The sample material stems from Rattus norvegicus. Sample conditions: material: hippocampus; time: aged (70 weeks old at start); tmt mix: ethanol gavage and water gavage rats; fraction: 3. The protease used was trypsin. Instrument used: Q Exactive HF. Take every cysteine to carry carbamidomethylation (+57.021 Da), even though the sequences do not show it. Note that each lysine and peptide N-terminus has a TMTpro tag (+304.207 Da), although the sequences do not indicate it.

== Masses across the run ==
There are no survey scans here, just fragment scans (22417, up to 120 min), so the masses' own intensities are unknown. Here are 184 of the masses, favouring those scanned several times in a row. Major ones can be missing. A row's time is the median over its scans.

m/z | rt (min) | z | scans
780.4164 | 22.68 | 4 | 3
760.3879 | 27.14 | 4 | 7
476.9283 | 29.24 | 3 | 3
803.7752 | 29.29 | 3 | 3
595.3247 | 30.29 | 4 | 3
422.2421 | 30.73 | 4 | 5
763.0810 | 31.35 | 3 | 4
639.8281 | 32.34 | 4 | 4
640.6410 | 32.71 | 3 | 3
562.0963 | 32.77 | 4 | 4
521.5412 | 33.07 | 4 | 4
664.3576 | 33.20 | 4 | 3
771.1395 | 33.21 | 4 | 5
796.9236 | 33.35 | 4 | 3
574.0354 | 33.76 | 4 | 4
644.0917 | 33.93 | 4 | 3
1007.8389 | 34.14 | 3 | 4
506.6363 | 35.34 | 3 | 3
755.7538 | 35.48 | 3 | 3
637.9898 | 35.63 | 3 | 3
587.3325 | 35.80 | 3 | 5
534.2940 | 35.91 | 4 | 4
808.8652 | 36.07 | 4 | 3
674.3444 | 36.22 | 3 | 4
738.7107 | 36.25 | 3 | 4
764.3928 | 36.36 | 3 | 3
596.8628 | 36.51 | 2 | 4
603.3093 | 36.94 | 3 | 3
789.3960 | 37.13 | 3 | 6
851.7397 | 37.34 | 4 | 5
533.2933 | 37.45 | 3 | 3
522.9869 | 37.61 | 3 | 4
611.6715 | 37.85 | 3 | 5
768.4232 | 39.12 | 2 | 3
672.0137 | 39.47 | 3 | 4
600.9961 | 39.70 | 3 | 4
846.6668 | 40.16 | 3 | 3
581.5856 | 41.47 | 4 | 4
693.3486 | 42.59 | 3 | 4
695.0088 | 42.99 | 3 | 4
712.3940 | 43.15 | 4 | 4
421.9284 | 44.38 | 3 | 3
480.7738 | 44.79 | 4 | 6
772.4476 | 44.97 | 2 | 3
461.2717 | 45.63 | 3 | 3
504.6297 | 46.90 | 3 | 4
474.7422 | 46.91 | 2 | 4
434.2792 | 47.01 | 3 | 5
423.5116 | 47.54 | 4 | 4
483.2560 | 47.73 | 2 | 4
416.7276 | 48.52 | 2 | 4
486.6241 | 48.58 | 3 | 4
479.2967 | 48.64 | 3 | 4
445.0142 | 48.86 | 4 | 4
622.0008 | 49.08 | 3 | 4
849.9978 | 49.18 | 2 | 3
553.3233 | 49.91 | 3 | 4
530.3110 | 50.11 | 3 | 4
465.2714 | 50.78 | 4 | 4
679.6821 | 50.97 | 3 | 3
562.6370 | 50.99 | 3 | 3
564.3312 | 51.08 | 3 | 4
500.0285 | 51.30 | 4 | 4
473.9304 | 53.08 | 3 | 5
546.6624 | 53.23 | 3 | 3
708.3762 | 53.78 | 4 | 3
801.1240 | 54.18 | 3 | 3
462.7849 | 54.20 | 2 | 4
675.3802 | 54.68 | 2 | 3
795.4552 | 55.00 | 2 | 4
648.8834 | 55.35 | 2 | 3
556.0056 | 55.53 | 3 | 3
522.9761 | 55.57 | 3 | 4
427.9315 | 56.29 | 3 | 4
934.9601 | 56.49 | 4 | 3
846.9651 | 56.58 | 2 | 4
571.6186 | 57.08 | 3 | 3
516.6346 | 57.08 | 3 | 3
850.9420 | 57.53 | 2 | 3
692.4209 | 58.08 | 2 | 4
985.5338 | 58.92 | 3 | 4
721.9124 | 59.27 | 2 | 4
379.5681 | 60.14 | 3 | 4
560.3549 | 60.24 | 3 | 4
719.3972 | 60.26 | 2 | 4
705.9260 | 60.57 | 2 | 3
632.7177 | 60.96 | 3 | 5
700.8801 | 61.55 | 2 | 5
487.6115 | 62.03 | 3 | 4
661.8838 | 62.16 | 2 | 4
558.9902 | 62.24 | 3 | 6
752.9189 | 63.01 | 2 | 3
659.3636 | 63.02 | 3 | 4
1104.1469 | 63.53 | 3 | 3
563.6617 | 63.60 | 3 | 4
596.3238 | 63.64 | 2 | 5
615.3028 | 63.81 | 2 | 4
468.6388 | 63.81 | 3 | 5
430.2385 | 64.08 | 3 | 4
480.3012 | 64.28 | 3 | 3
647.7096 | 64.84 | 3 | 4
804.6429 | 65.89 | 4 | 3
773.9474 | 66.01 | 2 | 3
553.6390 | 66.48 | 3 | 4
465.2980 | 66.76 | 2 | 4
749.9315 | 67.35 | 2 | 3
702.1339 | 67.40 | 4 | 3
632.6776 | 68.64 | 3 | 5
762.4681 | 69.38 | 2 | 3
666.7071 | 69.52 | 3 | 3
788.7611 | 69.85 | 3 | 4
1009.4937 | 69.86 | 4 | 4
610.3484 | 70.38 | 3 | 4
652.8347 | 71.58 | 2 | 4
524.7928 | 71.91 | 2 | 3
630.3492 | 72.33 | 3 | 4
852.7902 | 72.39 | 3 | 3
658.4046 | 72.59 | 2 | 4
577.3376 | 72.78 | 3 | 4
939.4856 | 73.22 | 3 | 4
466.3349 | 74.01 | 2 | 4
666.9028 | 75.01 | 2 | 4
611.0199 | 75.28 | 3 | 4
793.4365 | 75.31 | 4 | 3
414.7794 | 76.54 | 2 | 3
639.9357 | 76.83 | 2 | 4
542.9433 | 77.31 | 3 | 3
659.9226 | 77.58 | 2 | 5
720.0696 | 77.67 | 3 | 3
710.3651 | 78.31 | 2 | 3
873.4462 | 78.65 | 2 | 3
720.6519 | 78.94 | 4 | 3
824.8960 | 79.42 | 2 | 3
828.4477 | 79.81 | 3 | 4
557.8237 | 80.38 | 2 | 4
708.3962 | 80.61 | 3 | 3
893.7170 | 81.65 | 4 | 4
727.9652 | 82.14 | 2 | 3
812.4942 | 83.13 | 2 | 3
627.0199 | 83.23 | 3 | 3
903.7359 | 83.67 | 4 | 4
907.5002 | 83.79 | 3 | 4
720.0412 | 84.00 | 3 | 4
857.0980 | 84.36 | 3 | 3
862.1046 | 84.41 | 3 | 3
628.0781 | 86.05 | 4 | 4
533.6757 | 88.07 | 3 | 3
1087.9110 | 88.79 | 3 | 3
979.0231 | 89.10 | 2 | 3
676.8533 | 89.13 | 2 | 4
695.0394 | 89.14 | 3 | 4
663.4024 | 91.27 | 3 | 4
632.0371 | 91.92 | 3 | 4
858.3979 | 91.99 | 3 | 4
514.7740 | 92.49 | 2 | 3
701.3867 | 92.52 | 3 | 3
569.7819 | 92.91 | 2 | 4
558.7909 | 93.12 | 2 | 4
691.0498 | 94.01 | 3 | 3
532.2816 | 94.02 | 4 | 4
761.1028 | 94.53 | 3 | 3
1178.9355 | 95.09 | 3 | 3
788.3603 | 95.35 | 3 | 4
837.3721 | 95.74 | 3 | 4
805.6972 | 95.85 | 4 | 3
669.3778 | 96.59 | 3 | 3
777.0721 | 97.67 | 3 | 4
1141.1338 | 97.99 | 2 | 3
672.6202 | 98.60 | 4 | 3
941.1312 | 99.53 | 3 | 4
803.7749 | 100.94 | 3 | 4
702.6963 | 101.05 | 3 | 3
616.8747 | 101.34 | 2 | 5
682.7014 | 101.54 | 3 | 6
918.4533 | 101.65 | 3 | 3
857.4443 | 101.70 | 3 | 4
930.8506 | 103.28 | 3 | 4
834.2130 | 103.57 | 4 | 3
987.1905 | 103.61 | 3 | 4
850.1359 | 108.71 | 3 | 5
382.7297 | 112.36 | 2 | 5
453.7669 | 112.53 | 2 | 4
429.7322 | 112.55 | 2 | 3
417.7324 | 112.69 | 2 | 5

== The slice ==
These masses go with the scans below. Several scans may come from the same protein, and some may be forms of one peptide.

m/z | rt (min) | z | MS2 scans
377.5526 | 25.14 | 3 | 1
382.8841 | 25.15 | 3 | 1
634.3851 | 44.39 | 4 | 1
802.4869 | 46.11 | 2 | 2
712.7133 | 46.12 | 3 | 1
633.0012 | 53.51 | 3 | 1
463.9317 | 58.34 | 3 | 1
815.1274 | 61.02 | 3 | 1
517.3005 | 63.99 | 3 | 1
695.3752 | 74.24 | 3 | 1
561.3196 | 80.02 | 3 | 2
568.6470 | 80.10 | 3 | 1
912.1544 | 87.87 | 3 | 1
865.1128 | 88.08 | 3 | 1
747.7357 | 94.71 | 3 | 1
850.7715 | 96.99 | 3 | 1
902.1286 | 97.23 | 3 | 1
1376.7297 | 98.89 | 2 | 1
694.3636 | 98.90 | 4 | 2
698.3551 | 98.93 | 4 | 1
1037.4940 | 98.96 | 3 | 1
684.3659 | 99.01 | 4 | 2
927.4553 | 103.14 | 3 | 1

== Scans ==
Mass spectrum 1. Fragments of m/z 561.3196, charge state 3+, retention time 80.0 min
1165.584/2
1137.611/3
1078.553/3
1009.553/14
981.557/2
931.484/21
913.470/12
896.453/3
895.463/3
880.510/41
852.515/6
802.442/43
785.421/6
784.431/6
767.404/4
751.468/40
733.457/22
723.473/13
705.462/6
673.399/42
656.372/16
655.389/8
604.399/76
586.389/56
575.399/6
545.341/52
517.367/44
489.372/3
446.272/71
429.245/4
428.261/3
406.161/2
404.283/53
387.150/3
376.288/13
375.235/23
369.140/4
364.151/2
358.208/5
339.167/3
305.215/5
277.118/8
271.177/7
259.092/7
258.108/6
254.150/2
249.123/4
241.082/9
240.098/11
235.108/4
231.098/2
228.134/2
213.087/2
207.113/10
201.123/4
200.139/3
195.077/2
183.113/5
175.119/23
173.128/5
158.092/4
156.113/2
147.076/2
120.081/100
Fragment assignments: immonium F at 120.081, y1-NH3 at 158.092, internal IS-CO at 173.128, y1 at 175.119, internal IS-H2O at 183.113, internal QV-CO at 200.139, internal IS at 201.123, internal SF-CO at 207.113, internal QV at 228.134, internal EE-CO at 231.098, internal SF at 235.108, internal EQ-H2O at 240.098, internal EE-H2O at 241.082, internal FE-CO at 249.123, internal EQ at 258.108, internal EE at 259.092, y2-NH3 at 271.177, internal FE at 277.118, whole tag at 305.215, y3-NH3 at 358.208, internal SFE at 364.151, internal EEQ-H2O at 369.140, y3 at 375.235, a1 at 376.288, internal EEQ at 387.150, b1 at 404.283, internal FEE at 406.161, y4-H2O at 428.261, y4-NH3 at 429.245, y4 at 446.272, a2 at 489.372, b2 at 517.367, y5 at 545.341, b3-H2O at 586.389, b3 at 604.399, y6-H2O at 655.389, y6-NH3 at 656.372, y6 at 673.399, a4 at 723.473, b4-H2O at 733.457, b4 at 751.468, y7-H2O at 784.431, y7-NH3 at 785.421, y7 at 802.442, a5 at 852.515, b5 at 880.510, y8-H2O at 913.470, y8 at 931.484, a6 at 981.557, b6 at 1009.553, y9 at 1078.553, b7 at 1137.611, y10 at 1165.584
Candidate: VISFEEQVASIR
Conf.: almost certain, 99%
Source protein: COP9 signalosome complex subunit 4 (Cops4, Q68FS2)

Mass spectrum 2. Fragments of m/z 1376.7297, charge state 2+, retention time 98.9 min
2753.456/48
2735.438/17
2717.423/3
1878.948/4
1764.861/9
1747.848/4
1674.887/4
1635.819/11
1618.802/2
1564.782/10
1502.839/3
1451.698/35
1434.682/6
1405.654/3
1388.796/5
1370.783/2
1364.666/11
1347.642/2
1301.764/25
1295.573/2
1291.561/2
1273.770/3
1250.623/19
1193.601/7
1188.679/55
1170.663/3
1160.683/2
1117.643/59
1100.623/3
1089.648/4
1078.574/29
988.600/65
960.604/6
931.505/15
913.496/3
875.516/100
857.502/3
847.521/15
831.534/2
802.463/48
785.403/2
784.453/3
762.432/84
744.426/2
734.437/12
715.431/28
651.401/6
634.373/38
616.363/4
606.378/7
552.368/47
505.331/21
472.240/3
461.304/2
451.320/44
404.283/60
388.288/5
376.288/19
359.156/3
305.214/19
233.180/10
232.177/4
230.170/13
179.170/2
Fragment assignments: whole tag at 305.214, internal TEQ at 359.156, a1 at 376.288, b1 at 404.283, y1 at 451.320, internal TEQL at 472.240, b2 at 505.331, y2 at 552.368, a3 at 606.378, b3-H2O at 616.363, b3 at 634.373, y3 at 715.431, a4 at 734.437, b4-H2O at 744.426, b4 at 762.432, y4-H2O at 784.453, y4 at 802.463, a5 at 847.521, b5-H2O at 857.502, b5 at 875.516, y5-H2O at 913.496, y5 at 931.505, a6 at 960.604, b6 at 988.600, y6 at 1078.574, a7 at 1089.648, b7-NH3 at 1100.623, b7 at 1117.643, a8 at 1160.683, b8-H2O at 1170.663, b8 at 1188.679, y7 at 1193.601, y8 at 1250.623, a9 at 1273.770, b9 at 1301.764, y9-NH3 at 1347.642, y9 at 1364.666, b10-H2O at 1370.783, b10 at 1388.796, y10-NH3 at 1434.682, y10 at 1451.698, b11 at 1502.839, y11 at 1564.782, y12-NH3 at 1618.802, y12 at 1635.819, b13 at 1674.887, y13-NH3 at 1747.848, y13 at 1764.861
Candidate: VTEQLIEAISNGDFESYTK
Conf.: almost certain, 99%
Source protein: Calcium/calmodulin-dependent protein kinase type II subunit alpha (Camk2a, P11275)

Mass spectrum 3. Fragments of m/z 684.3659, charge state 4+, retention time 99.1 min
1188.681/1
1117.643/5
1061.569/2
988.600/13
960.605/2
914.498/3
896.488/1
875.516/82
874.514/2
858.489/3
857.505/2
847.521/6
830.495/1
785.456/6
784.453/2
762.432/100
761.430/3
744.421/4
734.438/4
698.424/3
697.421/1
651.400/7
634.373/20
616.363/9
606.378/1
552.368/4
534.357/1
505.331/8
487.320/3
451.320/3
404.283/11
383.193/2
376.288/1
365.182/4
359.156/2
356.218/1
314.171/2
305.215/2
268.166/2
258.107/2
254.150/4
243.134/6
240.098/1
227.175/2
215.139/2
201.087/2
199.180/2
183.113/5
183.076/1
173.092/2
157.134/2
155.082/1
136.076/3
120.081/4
Fragment assignments: nothing assigned
Candidate: not identified

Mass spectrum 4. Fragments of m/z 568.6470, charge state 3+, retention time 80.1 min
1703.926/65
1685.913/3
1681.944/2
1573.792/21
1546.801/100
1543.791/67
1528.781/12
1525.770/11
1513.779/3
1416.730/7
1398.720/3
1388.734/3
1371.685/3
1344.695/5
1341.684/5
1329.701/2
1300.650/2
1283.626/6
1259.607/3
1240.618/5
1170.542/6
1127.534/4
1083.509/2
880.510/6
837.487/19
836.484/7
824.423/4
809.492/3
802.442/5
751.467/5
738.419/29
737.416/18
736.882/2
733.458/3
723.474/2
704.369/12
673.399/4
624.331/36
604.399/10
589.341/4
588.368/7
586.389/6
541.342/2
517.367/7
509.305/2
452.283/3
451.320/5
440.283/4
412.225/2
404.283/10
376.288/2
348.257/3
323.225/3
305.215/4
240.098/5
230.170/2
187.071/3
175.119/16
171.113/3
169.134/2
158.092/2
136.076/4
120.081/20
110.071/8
Against scan 1, the neutral mass is about 21.98 Da heavier. The peaks in common include scan 1's b1, b2, b3, b4, b5, y1 and y6. Moved by the same mass: scan 1's y7 to 824.423.
Fragment assignments: immonium F at 120.081, y1-NH3 at 158.092, y1 at 175.119, whole tag at 305.215, a1 at 376.288, b1 at 404.283, b2 at 517.367, b3-H2O at 586.389, b3 at 604.399, y6 at 673.399, a4 at 723.474, b4-H2O at 733.458, b4 at 751.467, y7 at 824.423, b5 at 880.510, y9-NH3 at 1083.509, y10-NH3 at 1170.542, y11-NH3 at 1283.626, y11 at 1300.650, b9 at 1329.701, a10 at 1388.734, b10-H2O at 1398.720, b10 at 1416.730, prec at 1703.926
Candidate: VISFEEQVASIR with a sodium ion in place of a proton (+21.982 Da) (unlocalised)
Conf.: highly likely, 90%
Source protein: COP9 signalosome complex subunit 4 (Cops4, Q68FS2)

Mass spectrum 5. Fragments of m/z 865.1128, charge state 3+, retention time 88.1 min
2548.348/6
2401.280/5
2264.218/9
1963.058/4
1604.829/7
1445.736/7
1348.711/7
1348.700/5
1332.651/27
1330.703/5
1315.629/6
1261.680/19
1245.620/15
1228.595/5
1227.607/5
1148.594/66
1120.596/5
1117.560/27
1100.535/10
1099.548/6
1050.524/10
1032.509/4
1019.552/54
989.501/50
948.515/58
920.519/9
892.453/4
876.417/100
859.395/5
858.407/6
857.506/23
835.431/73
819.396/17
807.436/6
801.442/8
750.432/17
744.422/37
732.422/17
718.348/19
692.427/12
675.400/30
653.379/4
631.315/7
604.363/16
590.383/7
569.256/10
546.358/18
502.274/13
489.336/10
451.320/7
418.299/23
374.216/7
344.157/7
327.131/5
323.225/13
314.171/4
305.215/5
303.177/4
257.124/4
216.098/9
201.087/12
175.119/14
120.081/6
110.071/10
Fragment assignments: y1 at 175.119, internal AE at 201.087, internal SQ at 216.098, internal QQ at 257.124, y2 at 303.177, whole tag at 305.215, internal IAE at 314.171, internal SQQ at 344.157, y3 at 374.216, b1 at 418.299, y4 at 502.274, b2 at 546.358, y5 at 631.315, b3 at 675.400, y6 at 718.348, a4 at 807.436, y7 at 819.396, b4 at 835.431, y8-H2O at 858.407, y8-NH3 at 859.395, y8 at 876.417, a5 at 920.519, b5 at 948.515, y9 at 989.501, b6 at 1019.552, y10-H2O at 1099.548, y10-NH3 at 1100.535, y10 at 1117.560, a7 at 1120.596, b7 at 1148.594, y11-H2O at 1227.607, y11-NH3 at 1228.595, y11 at 1245.620, b8 at 1261.680, y12-NH3 at 1315.629, b9-H2O at 1330.703, y12 at 1332.651, b9 at 1348.711, y13 at 1445.736, b11 at 1604.829
Candidate: LQECIAELSQQLGTSEQAQR
Conf.: almost certain, 99%
Source protein: Myosin phosphatase Rho interacting protein (Mprip, A0A0G2JUR5)

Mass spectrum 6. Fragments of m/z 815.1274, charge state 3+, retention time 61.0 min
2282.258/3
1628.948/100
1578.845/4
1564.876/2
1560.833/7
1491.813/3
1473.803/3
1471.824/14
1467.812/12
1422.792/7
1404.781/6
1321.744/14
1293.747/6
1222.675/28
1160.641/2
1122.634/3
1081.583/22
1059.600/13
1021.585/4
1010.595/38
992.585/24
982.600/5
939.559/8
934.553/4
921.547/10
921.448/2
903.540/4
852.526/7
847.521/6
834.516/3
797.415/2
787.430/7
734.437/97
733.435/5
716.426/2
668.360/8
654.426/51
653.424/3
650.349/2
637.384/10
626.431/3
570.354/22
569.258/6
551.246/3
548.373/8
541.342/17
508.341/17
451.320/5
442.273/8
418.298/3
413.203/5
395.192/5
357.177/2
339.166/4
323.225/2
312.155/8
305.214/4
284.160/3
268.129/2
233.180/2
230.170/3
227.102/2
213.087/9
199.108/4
Fragment assignments: internal PT at 199.108, internal PD at 213.087, internal PE at 227.102, whole tag at 305.214, internal PDV at 312.155, internal PTSA at 357.177, internal PDVT at 413.203, b1 at 442.273, y1 at 451.320, y2 at 508.341, b2 at 541.342, internal PTSAPD at 569.258, a3 at 626.431, y3 at 637.384, b3 at 654.426, y4-H2O at 716.426, y4 at 734.437, y13-H2O++ at 787.430, b5-H2O at 834.516, y5 at 847.521, b5 at 852.526, b6-H2O at 921.547, y6 at 934.553, b6 at 939.559, a7 at 982.600, b7-H2O at 992.585, b7 at 1010.595, y7 at 1021.585, y8 at 1122.634, b9 at 1222.675, a10 at 1293.747, b10 at 1321.744, b11-H2O at 1404.781, b11 at 1422.792, b12-H2O at 1491.813, b13-H2O at 1578.845
Candidate: HVLPTSAPDVTSSLPEGK
Conf.: almost certain, 99%
Source protein: Myosin phosphatase Rho interacting protein (Mprip, A0A0G2JUR5)

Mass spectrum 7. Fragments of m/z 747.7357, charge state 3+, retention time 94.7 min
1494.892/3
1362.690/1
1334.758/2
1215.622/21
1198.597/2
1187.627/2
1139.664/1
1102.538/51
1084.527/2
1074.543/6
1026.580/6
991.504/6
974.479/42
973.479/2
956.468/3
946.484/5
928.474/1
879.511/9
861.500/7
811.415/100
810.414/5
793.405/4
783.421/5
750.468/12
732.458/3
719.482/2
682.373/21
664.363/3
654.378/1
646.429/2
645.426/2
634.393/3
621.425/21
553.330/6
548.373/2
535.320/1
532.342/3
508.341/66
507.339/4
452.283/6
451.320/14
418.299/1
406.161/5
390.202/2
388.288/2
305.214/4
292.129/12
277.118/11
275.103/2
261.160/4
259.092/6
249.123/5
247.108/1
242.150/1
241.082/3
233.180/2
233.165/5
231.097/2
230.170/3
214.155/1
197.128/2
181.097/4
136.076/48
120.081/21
Fragment assignments: immonium F at 120.081, immonium Y at 136.076, internal QL-CO at 214.155, internal TE at 231.097, internal LF-CO at 233.165, internal EE-H2O at 241.082, internal QL at 242.150, internal FE-CO at 249.123, internal EE at 259.092, internal LF at 261.160, internal FE at 277.118, internal YQ at 292.129, whole tag at 305.214, internal LFE at 390.202, internal FEE at 406.161, y1 at 451.320, b1 at 452.283, y2 at 508.341, b2-H2O at 535.320, b2 at 553.330, y3 at 621.425, a3 at 654.378, b3-H2O at 664.363, b3 at 682.373, y4-H2O at 732.458, y4 at 750.468, a4 at 783.421, b4-H2O at 793.405, b4 at 811.415, y5-H2O at 861.500, y5 at 879.511, a5 at 946.484, b5-H2O at 956.468, b5 at 974.479, y6 at 1026.580, a6 at 1074.543, b6-H2O at 1084.527, b6 at 1102.538, y7 at 1139.664, a7 at 1187.627, b7-NH3 at 1198.597, b7 at 1215.622, b8 at 1362.690
Candidate: FTEEYQLFEELGK
Conf.: almost certain, 99%
Source protein: Calcium/calmodulin-dependent protein kinase type II subunit alpha (Camk2a, P11275)

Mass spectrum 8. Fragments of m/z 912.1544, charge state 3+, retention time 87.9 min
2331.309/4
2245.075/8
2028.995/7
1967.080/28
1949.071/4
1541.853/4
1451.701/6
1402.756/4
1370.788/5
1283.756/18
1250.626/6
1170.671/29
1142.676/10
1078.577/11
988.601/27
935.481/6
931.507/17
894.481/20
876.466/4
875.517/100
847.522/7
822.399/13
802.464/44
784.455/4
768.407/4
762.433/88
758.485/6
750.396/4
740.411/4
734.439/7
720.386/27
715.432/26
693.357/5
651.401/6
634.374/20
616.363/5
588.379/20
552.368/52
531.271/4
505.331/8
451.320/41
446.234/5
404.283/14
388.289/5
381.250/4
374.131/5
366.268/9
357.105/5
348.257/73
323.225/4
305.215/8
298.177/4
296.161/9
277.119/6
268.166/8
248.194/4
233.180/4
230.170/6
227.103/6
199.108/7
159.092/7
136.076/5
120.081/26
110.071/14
Against scan 2, the neutral mass is about 18.00 Da lighter. The peaks in common include scan 2's y1, y2, y3, y4, y5, y6, y8 and y10. Moved by the same mass: that scan's b8 to 1170.671, b9 to 1283.756, b10 to 1370.788.
Fragment assignments: immonium F at 120.081, immonium Y at 136.076, internal FE at 277.119, internal IE(-18.01)A at 296.161, whole tag at 305.215, internal SNGD at 374.131, b1 at 404.283, y1 at 451.320, b2 at 505.331, y2 at 552.368, b3-H2O at 616.363, b3 at 634.374, y3 at 715.432, a4 at 734.439, b4 at 762.433, y4-H2O at 784.455, y4 at 802.464, a5 at 847.522, b5 at 875.517, y5 at 931.507, b6 at 988.601, y6 at 1078.577, a8 at 1142.676, b8 at 1170.671, y8 at 1250.626, b9 at 1283.756, b10 at 1370.788, y10 at 1451.701, b12 at 1541.853
Candidate: VTEQLIE(-18.01)AISNGDFESYTK
Conf.: highly likely, 90%
Source protein: Calcium/calmodulin-dependent protein kinase type II subunit alpha (Camk2a, P11275)

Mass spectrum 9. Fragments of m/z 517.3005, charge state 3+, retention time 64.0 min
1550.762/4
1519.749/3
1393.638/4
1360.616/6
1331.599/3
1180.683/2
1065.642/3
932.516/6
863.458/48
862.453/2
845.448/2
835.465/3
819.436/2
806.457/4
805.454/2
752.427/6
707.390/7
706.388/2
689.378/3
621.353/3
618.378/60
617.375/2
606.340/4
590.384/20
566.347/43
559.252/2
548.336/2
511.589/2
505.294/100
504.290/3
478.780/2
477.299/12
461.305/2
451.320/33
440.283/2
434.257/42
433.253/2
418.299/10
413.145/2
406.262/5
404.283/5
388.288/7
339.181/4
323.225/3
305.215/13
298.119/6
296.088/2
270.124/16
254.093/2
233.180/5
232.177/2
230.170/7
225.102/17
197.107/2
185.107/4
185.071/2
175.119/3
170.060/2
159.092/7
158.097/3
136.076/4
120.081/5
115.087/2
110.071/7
Fragment assignments: immonium W at 159.092, internal T(-18.01)W at 270.124, whole tag at 305.215, a1 at 406.262, b1 at 434.257, y1 at 451.320, a2 at 477.299, b2 at 505.294, y2-H2O at 548.336, y2 at 566.347, a3 at 590.384, b3 at 618.378, y3 at 752.427, y4 at 835.465, y5 at 932.516
Candidate: EALPT(-18.01)WDK
Conf.: highly likely, 90%
Source protein: COP9 signalosome complex subunit 4 (Cops4, Q68FS2)

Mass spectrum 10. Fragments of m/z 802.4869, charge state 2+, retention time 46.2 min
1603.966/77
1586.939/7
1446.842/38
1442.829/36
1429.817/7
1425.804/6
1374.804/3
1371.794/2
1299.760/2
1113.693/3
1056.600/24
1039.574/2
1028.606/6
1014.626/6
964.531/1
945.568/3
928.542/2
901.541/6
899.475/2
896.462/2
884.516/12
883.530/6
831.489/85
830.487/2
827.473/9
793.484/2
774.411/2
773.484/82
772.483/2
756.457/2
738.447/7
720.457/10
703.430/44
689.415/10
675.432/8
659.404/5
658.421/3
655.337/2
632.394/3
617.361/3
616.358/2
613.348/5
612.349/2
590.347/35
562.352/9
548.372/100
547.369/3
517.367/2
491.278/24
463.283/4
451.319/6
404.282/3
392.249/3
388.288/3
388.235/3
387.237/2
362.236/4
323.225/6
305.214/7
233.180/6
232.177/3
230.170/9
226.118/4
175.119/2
Fragment assignments: internal QP at 226.118, whole tag at 305.214, b1 at 362.236, y1 at 451.319, a2 at 463.283, b2 at 491.278, y2 at 548.372, a3 at 562.352, b3 at 590.347, y3-H2O at 658.421, y3-NH3 at 659.404, a4 at 675.432, b4 at 703.430, y4-NH3 at 756.457, y4 at 773.484, prec-H2O++ at 793.484, b5 at 831.489, y5-NH3 at 884.516, y5 at 901.541, b6 at 928.542, y6 at 1014.626, a7 at 1028.606, b7-NH3 at 1039.574, b7 at 1056.600, y7 at 1113.693, prec at 1603.966
Candidate: GEVLQPQPK
Conf.: almost certain, 99%
Source protein: Catechol-O-methyltransferase domain containing 1 (Comtd1, A0A8I5ZME1)

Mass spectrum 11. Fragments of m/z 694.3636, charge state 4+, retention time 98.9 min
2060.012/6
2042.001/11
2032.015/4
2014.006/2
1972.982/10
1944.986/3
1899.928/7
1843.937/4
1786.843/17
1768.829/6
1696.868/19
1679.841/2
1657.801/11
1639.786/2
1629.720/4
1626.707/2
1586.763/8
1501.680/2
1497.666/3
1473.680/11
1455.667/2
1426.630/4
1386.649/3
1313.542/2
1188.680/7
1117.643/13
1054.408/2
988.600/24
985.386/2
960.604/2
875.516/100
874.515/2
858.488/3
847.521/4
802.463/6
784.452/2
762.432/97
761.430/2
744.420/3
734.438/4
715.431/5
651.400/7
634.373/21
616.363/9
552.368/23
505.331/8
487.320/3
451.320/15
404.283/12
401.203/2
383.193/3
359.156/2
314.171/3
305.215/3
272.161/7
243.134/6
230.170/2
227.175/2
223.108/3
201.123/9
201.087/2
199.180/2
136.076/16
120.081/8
Against scan 2, the neutral mass is about 21.98 Da heavier. Shared peaks include that scan's b5, b6, b7, b8, y1, y2, y3 and y4. Moved by the same mass: scan 2's b13 to 1696.868, y9 to 1386.649, y10 to 1473.680, y11 to 1586.763, y12 to 1657.801.
Fragment assignments: immonium F at 120.081, immonium Y at 136.076, internal LI-CO at 199.180, internal EA at 201.087, internal IS at 201.123, internal LI at 227.175, internal IE at 243.134, internal AIS at 272.161, whole tag at 305.215, internal IEA at 314.171, internal TEQ at 359.156, internal EAIS at 401.203, b1 at 404.283, y1 at 451.320, b2-H2O at 487.320, b2 at 505.331, y2 at 552.368, b3-H2O at 616.363, b3 at 634.373, y3 at 715.431, a4 at 734.438, b4-H2O at 744.420, b4 at 762.432, y4-H2O at 784.452, y4 at 802.463, a5 at 847.521, b5-NH3 at 858.488, b5 at 875.516, a6 at 960.604, b6 at 988.600, b7 at 1117.643, b8 at 1188.680, y9 at 1386.649, y10-H2O at 1455.667, y10 at 1473.680, y11 at 1586.763, y12-H2O at 1639.786, y12 at 1657.801, b13-NH3 at 1679.841, b13 at 1696.868, y13-H2O at 1768.829, y13 at 1786.843, b14 at 1843.937, y14 at 1899.928, a15 at 1944.986, b15 at 1972.982, a16 at 2032.015, b16-H2O at 2042.001, b16 at 2060.012
Candidate: VTEQLIEAISNGDFESYTK and a sodium ion in place of a proton (+21.982 Da), position not fixed by the fragments
Conf.: highly likely, 90%
Source protein: Calcium/calmodulin-dependent protein kinase type II subunit alpha (Camk2a, P11275)

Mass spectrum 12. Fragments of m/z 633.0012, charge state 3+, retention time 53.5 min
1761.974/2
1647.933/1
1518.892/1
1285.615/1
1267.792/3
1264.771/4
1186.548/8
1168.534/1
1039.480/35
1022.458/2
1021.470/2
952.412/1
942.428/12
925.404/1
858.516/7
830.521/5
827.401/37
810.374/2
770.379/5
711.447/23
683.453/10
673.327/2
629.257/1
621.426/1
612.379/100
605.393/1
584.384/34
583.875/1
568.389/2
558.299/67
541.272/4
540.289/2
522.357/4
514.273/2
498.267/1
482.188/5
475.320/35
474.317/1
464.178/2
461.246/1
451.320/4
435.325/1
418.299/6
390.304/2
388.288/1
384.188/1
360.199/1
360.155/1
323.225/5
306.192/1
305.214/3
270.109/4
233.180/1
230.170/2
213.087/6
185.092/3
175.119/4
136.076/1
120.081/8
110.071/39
Fragment assignments: immonium H at 110.071, immonium F at 120.081, y1 at 175.119, internal PD-CO at 185.092, internal PD at 213.087, internal PDG at 270.109, whole tag at 305.214, internal FPD at 360.155, y3 at 360.199, internal PTGQ at 384.188, a1 at 390.304, b1 at 418.299, y4 at 461.246, b2 at 475.320, internal PDGPD at 482.188, y5-H2O at 540.289, y5-NH3 at 541.272, y5 at 558.299, a3 at 584.384, b3 at 612.379, y6 at 673.327, a4 at 683.453, b4 at 711.447, y7 at 770.379, y8-NH3 at 810.374, y8 at 827.401, a5 at 830.521, b5 at 858.516, y9-NH3 at 925.404, y9 at 942.428, y10-H2O at 1021.470, y10-NH3 at 1022.458, y10 at 1039.480, y11-H2O at 1168.534, y11 at 1186.548, y12 at 1285.615
Candidate: LGHVFPDGPDPTGQR
Conf.: almost certain, 99%
Source protein: Methionine-R-sulfoxide reductase B2, mitochondrial (Msrb2, Q4FZX5)

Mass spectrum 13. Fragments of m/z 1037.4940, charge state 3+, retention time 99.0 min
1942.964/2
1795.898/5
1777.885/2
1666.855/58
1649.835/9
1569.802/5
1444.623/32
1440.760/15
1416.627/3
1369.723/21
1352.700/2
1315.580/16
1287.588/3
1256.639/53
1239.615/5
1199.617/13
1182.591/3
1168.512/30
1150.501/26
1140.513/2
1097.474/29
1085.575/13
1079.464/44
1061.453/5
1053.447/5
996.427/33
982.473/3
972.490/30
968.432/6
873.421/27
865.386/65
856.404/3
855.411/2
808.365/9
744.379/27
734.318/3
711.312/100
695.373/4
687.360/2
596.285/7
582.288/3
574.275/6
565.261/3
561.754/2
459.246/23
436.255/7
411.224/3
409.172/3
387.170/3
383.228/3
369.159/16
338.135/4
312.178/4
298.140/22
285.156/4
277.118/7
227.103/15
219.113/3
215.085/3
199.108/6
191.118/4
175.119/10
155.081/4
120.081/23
Fragment assignments: immonium F at 120.081, internal PG at 155.081, y1 at 175.119, internal AF-CO at 191.118, internal EP-CO at 199.108, internal AF at 219.113, internal EP at 227.103, internal FE at 277.118, internal LGN at 285.156, internal PEA at 298.140, y2 at 312.178, internal PGMT at 387.170, internal PEAL at 411.224, b1 at 436.255, y3 at 459.246, y4 at 574.275, internal PEALGN at 582.288, b2 at 596.285, y5 at 687.360, b3 at 711.312, y6 at 744.379, b4 at 808.365, y7-H2O at 855.411, b5 at 865.386, y7 at 873.421, a6 at 968.432, y8 at 972.490, b6 at 996.427, b7-H2O at 1079.464, y9 at 1085.575, b7 at 1097.474, a8 at 1140.513, b8-H2O at 1150.501, b8 at 1168.512, y10-NH3 at 1182.591, y10 at 1199.617, y11-NH3 at 1239.615, y11 at 1256.639, a9 at 1287.588, b9 at 1315.580, y12-NH3 at 1352.700, y12 at 1369.723, a10 at 1416.627, y13 at 1440.760, b10 at 1444.623, y14 at 1569.802, y15-NH3 at 1649.835, y15 at 1666.855, y16-H2O at 1777.885, y16 at 1795.898, y17 at 1942.964
Candidate: MCDPGMTAFEPEALGNLVEGLDFHR
Conf.: almost certain, 99%
Source protein: Calcium/calmodulin-dependent protein kinase type II subunit alpha (Camk2a, P11275)

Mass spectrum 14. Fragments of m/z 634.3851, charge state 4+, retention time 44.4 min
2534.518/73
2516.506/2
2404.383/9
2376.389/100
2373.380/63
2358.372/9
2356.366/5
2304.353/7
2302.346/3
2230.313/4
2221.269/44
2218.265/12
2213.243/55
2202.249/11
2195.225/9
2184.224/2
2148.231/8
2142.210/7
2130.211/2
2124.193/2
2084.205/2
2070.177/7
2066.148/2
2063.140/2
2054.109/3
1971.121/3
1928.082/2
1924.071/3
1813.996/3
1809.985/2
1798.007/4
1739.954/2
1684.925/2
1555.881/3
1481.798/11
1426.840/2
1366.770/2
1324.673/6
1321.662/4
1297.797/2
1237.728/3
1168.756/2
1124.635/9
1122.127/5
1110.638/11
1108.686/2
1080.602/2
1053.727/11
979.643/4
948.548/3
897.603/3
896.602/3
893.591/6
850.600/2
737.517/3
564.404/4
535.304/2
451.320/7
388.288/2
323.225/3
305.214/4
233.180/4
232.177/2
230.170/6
Fragment assignments: whole tag at 305.214, y1 at 451.320, y2 at 564.404, b1 at 737.517, b2 at 850.600, b3 at 979.643, y4 at 1053.727, b4 at 1108.686, y5 at 1168.756, b5 at 1237.728, y6 at 1297.797, b6 at 1366.770, y7 at 1426.840, b7 at 1481.798, y8 at 1555.881, y9 at 1684.925, y10 at 1798.007, b9 at 1971.121, b10 at 2084.205, prec at 2534.518
Candidate: KLEEEEDGKLK
Conf.: highly likely, 90%
Source protein: DNA topoisomerase 1 (Top1, Q9WUL0)

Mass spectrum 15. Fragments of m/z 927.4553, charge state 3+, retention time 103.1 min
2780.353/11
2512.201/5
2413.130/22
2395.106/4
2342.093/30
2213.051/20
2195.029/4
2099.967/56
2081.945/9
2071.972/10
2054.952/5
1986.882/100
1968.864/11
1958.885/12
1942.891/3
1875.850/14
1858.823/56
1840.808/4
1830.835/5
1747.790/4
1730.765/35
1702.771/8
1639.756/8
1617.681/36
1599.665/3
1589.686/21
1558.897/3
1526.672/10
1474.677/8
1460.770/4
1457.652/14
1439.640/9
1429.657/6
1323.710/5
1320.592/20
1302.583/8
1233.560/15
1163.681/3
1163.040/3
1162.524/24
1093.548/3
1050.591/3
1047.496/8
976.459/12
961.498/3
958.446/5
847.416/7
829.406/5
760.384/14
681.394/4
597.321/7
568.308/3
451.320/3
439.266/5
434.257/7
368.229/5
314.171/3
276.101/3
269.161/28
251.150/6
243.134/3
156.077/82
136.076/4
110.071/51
Fragment assignments: immonium H at 110.071, immonium Y at 136.076, y1 at 156.077, internal LE at 243.134, y2-H2O at 251.150, y2 at 269.161, internal LEA at 314.171, y3 at 368.229, b1 at 434.257, y4 at 439.266, y5 at 568.308, b2 at 597.321, y6 at 681.394, b3 at 760.384, b4-H2O at 829.406, b4 at 847.416, b5-H2O at 958.446, b5 at 976.459, b6 at 1047.496, y9 at 1050.591, b7 at 1162.524, b17-NH3++ at 1163.040, y10 at 1163.681, b8 at 1233.560, b9-H2O at 1302.583, b9 at 1320.592, y11 at 1323.710, a10 at 1429.657, b10-H2O at 1439.640, b10 at 1457.652, y12 at 1460.770, a11 at 1589.686, b11-H2O at 1599.665, b11 at 1617.681, a12 at 1702.771, b12 at 1730.765, a13 at 1830.835, b13-H2O at 1840.808, b13 at 1858.823, a14 at 1958.885, b14-H2O at 1968.864, b14 at 1986.882, a15 at 2071.972, b15-H2O at 2081.945, b15 at 2099.967, b16-H2O at 2195.029, b16 at 2213.051, b17 at 2342.093, b18-H2O at 2395.106, b18 at 2413.130, b19 at 2512.201, prec at 2780.353
Candidate: EYYSEADASHCIQQILEAVLH
Conf.: almost certain, 99%
Source protein: Calcium/calmodulin-dependent protein kinase type II subunit alpha (Camk2a, P11275) (or a close relative)

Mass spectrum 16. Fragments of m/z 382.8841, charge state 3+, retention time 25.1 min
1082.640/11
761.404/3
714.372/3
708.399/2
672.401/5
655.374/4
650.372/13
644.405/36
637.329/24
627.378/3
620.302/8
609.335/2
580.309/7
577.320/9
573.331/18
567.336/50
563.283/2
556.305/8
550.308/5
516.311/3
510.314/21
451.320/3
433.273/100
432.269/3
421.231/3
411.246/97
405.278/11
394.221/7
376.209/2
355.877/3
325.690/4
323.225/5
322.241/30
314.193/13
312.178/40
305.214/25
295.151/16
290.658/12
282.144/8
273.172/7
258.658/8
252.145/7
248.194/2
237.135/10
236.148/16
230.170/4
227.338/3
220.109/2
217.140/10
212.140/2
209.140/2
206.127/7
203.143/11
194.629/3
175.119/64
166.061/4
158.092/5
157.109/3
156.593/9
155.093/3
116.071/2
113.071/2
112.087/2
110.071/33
Fragment assignments: immonium H at 110.071, immonium R-NH3 at 112.087, y2++ at 156.593, y1-H2O at 157.109, y1-NH3 at 158.092, y1 at 175.119, y3++ at 206.127, internal VH-CO at 209.140, internal VH at 237.135, y2-NH3 at 295.151, whole tag at 305.214, y2 at 312.178, y3-NH3 at 394.221, a1 at 405.278, y3 at 411.246, b1 at 433.273, y4 at 510.314, b2-CH4SO at 516.311, y5-NH3 at 550.308, b2-NH3 at 563.283, y5 at 567.336, b3-CH4SO at 573.331, b2 at 580.309, a3 at 609.335, b3-NH3 at 620.302, b3 at 637.329, y6-CH4SO at 650.372, b4-CH4SO at 672.401, y6 at 714.372
Candidate: QM(+15.99)GVVHR
Conf.: almost certain, 99%
Source protein: Calcium/calmodulin-dependent protein kinase type II subunit alpha (Camk2a, P11275) (or a close relative)

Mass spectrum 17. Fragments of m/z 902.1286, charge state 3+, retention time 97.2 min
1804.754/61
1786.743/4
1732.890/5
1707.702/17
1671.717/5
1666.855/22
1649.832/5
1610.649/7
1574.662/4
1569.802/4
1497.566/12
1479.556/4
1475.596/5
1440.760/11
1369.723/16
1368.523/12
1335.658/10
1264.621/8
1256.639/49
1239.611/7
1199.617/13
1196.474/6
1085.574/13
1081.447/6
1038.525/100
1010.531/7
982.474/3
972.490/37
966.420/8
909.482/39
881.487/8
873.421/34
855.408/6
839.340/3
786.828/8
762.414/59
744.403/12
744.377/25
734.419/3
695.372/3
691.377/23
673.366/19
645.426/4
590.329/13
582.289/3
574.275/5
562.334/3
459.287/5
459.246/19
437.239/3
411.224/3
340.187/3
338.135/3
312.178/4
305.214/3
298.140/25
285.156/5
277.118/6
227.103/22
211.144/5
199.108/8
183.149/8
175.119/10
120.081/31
Relative to scan 13, the neutral mass is about 406.10 Da lighter. Shared peaks include scan 13's y8, y9, y10, y11, y12, y13, y14 and y15. Moved by the same mass: that scan's b5 to 459.287 (b2 here), b6 to 590.329 (b3 here), b7 to 691.377 (b4 here), b8 to 762.414 (b5 here), b9 to 909.482 (b6 here).
Fragment assignments: immonium F at 120.081, y1 at 175.119, internal EP-CO at 199.108, internal EP at 227.103, internal FE at 277.118, internal LGN at 285.156, internal PEA at 298.140, whole tag at 305.214, y2 at 312.178, internal PEAL at 411.224, y3 at 459.246, b2 at 459.287, a3 at 562.334, y4 at 574.275, internal PEALGN at 582.289, b3 at 590.329, b4-H2O at 673.366, b4 at 691.377, a5 at 734.419, y6 at 744.377, b5-H2O at 744.403, b5 at 762.414, y7-H2O at 855.408, y7 at 873.421, a6 at 881.487, b6 at 909.482, y8 at 972.490, a7 at 1010.531, b7 at 1038.525, y9 at 1085.574, y10 at 1199.617, y11-NH3 at 1239.611, y11 at 1256.639, b9 at 1264.621, b10 at 1335.658, y12 at 1369.723, y13 at 1440.760, y14 at 1569.802, y15-NH3 at 1649.832, y15 at 1666.855, b14 at 1732.890
Candidate: PGMTAFEPEALGNLVEGLDFHR
Conf.: almost certain, 99%
Source protein: Calcium/calmodulin-dependent protein kinase type II subunit alpha (Camk2a, P11275)

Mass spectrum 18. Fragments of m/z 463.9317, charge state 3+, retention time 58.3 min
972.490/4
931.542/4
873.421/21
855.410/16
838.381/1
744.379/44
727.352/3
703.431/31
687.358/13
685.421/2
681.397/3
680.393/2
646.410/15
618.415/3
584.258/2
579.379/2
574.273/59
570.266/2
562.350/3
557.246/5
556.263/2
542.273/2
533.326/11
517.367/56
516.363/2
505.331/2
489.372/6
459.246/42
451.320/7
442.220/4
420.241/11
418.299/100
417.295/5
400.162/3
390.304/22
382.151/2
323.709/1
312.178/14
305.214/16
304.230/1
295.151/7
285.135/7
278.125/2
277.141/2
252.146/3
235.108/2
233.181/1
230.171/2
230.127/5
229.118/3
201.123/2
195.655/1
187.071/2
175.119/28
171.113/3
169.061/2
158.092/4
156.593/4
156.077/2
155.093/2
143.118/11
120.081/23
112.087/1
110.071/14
Against scan 17, the neutral mass is about 1314.59 Da lighter. The peaks in common include scan 17's y1, y2, y3, y4, y6, y7 and y8. Moved by the same mass: scan 17's b14 to 418.299 (b1 here).
Fragment assignments: immonium H at 110.071, immonium R-NH3 at 112.087, immonium F at 120.081, internal GL-CO at 143.118, y2++ at 156.593, y1-NH3 at 158.092, internal EG-H2O at 169.061, internal GL at 171.113, y1 at 175.119, internal EG at 187.071, internal VE-CO at 201.123, internal VE at 229.118, y3++ at 230.127, internal FH at 285.135, y2-NH3 at 295.151, whole tag at 305.214, y2 at 312.178, a1 at 390.304, internal DFH at 400.162, b1 at 418.299, y3-NH3 at 442.220, y3 at 459.246, a2 at 489.372, b2 at 517.367, y4-H2O at 556.263, y4-NH3 at 557.246, y4 at 574.273, a3 at 618.415, b3 at 646.410, b4-H2O at 685.421, y5 at 687.358, b4 at 703.431, y6-NH3 at 727.352, y6 at 744.379, y7-H2O at 855.410, y7 at 873.421, b6 at 931.542, y8 at 972.490
Candidate: LVEGLDFHR
Conf.: almost certain, 99%
Source protein: Calcium/calmodulin-dependent protein kinase type II subunit alpha (Camk2a, P11275)

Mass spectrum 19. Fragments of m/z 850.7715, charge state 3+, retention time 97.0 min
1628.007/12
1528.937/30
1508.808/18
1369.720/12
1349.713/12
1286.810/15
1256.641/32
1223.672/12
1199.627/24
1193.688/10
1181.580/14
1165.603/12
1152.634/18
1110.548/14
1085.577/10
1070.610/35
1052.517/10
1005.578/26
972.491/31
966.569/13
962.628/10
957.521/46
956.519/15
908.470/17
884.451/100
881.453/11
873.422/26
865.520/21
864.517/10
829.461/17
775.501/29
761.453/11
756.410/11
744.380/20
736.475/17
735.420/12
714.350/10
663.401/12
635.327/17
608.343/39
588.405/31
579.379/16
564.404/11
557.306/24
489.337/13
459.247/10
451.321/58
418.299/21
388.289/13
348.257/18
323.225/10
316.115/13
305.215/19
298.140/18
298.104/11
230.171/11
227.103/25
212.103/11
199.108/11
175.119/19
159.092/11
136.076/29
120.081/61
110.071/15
Relative to scan 17, this peptide measures about 154.07 Da lighter. Shared peaks include that scan's y3, y6, y7, y8, y9, y10, y11 and y12. Moved by the same mass: that scan's b5 to 608.343 (b3 here), b7 to 884.451 (b5 here), b9 to 1110.548 (b7 here), b10 to 1181.580 (b8 here).
Fragment assignments: immonium H at 110.071, immonium F at 120.081, y1 at 175.119, internal PEA at 298.140, whole tag at 305.215, y3 at 459.247, b3 at 608.343, y6 at 744.380, y7 at 873.422, b5 at 884.451, y8 at 972.491, y9 at 1085.577, b7 at 1110.548, b8 at 1181.580, y10 at 1199.627, y11 at 1256.641, y12 at 1369.720
Candidate: MTAFEPEALGNLVEGLDFHR
Conf.: almost certain, 99%
Source protein: Calcium/calmodulin-dependent protein kinase type II subunit alpha (Camk2a, P11275)

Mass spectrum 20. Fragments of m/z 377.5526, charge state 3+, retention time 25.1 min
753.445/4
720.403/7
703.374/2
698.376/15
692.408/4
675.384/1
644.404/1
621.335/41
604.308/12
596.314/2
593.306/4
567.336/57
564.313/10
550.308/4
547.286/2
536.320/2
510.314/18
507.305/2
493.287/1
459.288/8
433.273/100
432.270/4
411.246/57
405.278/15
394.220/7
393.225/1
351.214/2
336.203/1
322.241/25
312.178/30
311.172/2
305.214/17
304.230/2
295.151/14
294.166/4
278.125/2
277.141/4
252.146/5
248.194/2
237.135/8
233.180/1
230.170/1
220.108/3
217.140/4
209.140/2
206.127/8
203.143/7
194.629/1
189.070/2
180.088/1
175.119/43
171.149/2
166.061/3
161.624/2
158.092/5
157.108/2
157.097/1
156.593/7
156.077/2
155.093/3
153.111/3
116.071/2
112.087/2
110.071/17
Against scan 16, this peptide measures about 15.99 Da lighter. Recurring here: scan 16's b1, y1, y2, y2++, y3, y3++, y4 and y5. Shifted by that mass: that scan's b2 to 564.313, b3 to 621.335, y6 to 698.376.
Fragment assignments: immonium H at 110.071, immonium R-NH3 at 112.087, y2++ at 156.593, internal GV at 157.097, y1-H2O at 157.108, y1-NH3 at 158.092, y1 at 175.119, internal MG at 189.070, y3++ at 206.127, internal VH-CO at 209.140, internal VH at 237.135, y2-H2O at 294.166, y2-NH3 at 295.151, whole tag at 305.214, y2 at 312.178, internal VVH at 336.203, internal GVVH at 393.225, y3-NH3 at 394.220, a1 at 405.278, y3 at 411.246, b1 at 433.273, y4-NH3 at 493.287, y4 at 510.314, a2 at 536.320, b2-NH3 at 547.286, y5-NH3 at 550.308, b2 at 564.313, y5 at 567.336, b3-NH3 at 604.308, b3 at 621.335, a4 at 692.408, y6 at 698.376, b4-NH3 at 703.374, b4 at 720.403
Candidate: QMGVVHR
Conf.: almost certain, 99%
Source protein: Calcium/calmodulin-dependent protein kinase type II subunit alpha (Camk2a, P11275) (or a close relative)

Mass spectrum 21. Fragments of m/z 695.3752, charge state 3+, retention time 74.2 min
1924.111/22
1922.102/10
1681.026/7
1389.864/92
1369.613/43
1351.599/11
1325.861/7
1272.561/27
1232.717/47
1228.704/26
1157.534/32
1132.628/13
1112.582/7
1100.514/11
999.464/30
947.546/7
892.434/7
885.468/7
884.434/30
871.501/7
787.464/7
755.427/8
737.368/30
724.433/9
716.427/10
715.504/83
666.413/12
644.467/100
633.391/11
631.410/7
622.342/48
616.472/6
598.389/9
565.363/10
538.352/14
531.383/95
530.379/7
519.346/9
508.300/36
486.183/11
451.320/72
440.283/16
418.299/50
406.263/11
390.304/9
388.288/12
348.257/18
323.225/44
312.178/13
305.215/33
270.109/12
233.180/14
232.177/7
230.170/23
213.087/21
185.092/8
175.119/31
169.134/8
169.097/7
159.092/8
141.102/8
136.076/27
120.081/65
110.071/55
Fragment assignments: immonium H at 110.071, immonium F at 120.081, internal AP-CO at 141.102, internal AP at 169.097, y1 at 175.119, internal PD-CO at 185.092, internal PD at 213.087, internal PDG at 270.109, whole tag at 305.215, y2 at 312.178, a1 at 390.304, b1 at 418.299, internal PDGTD at 486.183, y4 at 508.300, b2 at 531.383, a3 at 616.472, y5 at 622.342, b3 at 644.467, b4 at 715.504, y6 at 737.368, y7 at 884.434, y8 at 999.464, y9 at 1100.514, y10 at 1157.534, y11 at 1272.561, y12-H2O at 1351.599, y12 at 1369.613
Candidate: LLLAPDGTDFDNPVHR
Conf.: almost certain, 99%
Source protein: Myosin phosphatase Rho interacting protein (Mprip, A0A0G2JUR5)

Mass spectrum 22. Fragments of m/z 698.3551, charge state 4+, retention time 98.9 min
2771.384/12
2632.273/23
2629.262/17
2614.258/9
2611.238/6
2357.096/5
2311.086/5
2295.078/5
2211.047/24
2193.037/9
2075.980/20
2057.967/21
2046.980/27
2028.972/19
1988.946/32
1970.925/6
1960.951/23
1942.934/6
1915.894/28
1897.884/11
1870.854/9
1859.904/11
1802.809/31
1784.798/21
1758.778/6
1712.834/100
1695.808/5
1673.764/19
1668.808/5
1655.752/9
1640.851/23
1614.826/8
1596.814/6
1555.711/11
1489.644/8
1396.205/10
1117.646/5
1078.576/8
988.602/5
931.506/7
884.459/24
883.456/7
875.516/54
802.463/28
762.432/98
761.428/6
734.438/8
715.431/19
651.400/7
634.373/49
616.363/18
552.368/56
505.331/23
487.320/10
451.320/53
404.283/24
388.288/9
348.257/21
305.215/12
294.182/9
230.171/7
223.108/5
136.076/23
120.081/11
Relative to scan 2, this peptide measures about 37.95 Da heavier. Shared peaks include that scan's b6, b7, y1, y2, y3, y4, y5 and y6. Moved by the same mass: scan 2's b13 to 1712.834, y10 to 1489.644, y12 to 1673.764, y13 to 1802.809.
Fragment assignments: immonium F at 120.081, immonium Y at 136.076, whole tag at 305.215, b1 at 404.283, y1 at 451.320, b2-H2O at 487.320, b2 at 505.331, y2 at 552.368, b3-H2O at 616.363, b3 at 634.373, y3 at 715.431, a4 at 734.438, b4 at 762.432, y4 at 802.463, b5 at 875.516, y5 at 931.506, b6 at 988.602, y6 at 1078.576, b7 at 1117.646, y10 at 1489.644, y12-H2O at 1655.752, y12 at 1673.764, b13-NH3 at 1695.808, b13 at 1712.834, y13-H2O at 1784.798, y13 at 1802.809, b14 at 1859.904, y14-H2O at 1897.884, y14 at 1915.894, a15 at 1960.951, b15-H2O at 1970.925, b15 at 1988.946, y15 at 2028.972, b16-H2O at 2057.967, b16 at 2075.980
Candidate: VTEQLIEAISNGDFESYTK with a calcium ion in place of two protons (+37.947 Da); the site is not settled
Conf.: highly likely, 90%
Source protein: Calcium/calmodulin-dependent protein kinase type II subunit alpha (Camk2a, P11275)

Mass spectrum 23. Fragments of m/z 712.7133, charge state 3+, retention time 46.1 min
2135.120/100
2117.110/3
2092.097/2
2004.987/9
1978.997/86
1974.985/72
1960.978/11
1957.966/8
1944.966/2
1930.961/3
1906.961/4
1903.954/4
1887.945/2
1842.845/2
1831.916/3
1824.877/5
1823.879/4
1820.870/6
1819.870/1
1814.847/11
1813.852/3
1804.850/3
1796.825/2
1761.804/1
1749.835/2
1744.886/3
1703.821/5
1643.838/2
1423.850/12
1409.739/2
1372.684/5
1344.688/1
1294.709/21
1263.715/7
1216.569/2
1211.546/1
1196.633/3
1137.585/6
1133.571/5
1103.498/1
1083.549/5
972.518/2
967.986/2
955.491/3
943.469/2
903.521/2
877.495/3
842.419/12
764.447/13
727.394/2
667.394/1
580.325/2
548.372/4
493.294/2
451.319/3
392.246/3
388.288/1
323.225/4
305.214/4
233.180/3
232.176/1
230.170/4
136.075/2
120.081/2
Fragment assignments: immonium F at 120.081, whole tag at 305.214, b1 at 392.246, y1 at 451.319, b2 at 493.294, b3 at 580.325, y3 at 667.394, b4 at 727.394, y4 at 764.447, b5 at 842.419, y5-NH3 at 903.521, b6 at 943.469, b7 at 1103.498, y8 at 1294.709, a9 at 1344.688, b9 at 1372.684, y9 at 1409.739, y11 at 1643.838, y12 at 1744.886
Candidate: STSFDTCLRPSEK
Conf.: almost certain, 99%
Source protein: Myosin phosphatase Rho interacting protein (Mprip, A0A0G2JUR5)

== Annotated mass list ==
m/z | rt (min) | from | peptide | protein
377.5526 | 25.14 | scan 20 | QMGVVHR | Camk2a (or a close relative)
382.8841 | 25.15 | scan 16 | QM(+15.99)GVVHR | Camk2a (or a close relative)
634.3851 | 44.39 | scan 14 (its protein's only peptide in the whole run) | KLEEEEDGKLK | Top1 (rests on one peptide)
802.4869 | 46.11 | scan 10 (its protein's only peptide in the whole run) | GEVLQPQPK | Comtd1 (rests on one peptide)
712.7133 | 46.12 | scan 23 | STSFDTCLRPSEK | Mprip
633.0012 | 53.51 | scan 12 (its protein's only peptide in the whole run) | LGHVFPDGPDPTGQR | Msrb2 (rests on one peptide)
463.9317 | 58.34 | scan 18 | LVEGLDFHR | Camk2a
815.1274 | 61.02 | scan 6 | HVLPTSAPDVTSSLPEGK | Mprip
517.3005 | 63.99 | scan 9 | EALPT(-18.01)WDK | Cops4
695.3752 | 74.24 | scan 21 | LLLAPDGTDFDNPVHR | Mprip
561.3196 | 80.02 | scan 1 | VISFEEQVASIR | Cops4
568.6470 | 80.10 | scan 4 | VISFEEQVASIR with a sodium ion in place of a proton (+21.982 Da) (unlocalised) | Cops4
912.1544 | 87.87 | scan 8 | VTEQLIE(-18.01)AISNGDFESYTK | Camk2a
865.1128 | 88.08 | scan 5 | LQECIAELSQQLGTSEQAQR | Mprip
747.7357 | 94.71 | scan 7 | FTEEYQLFEELGK | Camk2a
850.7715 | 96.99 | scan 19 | MTAFEPEALGNLVEGLDFHR | Camk2a
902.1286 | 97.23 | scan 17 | PGMTAFEPEALGNLVEGLDFHR | Camk2a
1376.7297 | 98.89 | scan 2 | VTEQLIEAISNGDFESYTK | Camk2a
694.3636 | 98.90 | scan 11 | VTEQLIEAISNGDFESYTK with a sodium ion in place of a proton (+21.982 Da); the site is not settled | Camk2a
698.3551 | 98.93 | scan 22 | VTEQLIEAISNGDFESYTK + a calcium ion in place of two protons (+37.947 Da) (site open) | Camk2a
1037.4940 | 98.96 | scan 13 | MCDPGMTAFEPEALGNLVEGLDFHR | Camk2a
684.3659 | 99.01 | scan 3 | no label | -
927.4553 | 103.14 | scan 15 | EYYSEADASHCIQQILEAVLH | Camk2a (or a close relative)

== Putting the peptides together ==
- Scans 1, 4 and 9: 2 peptides of COP9 signalosome complex subunit 4 (Cops4, Q68FS2). These scans cover residues 96-107 and 365-372 of its 406 residues.
- Scans 2, 7, 8, 11, 13, 15, 16, 17, 18, 19, 20 and 22: 8 peptides of Calcium/calmodulin-dependent protein kinase type II subunit alpha (Camk2a, P11275). These scans cover residues 9-21, 105-125, 128-134 and 353-396 of its 478 residues. 2 of the peptides could also come from a close relative.
- Scans 5, 6, 21 and 23: 4 peptides of Myosin phosphatase Rho interacting protein (Mprip, A0A0G2JUR5). These scans cover residues 50-65, 603-620, 623-635 and 997-1016 of its 2428 residues.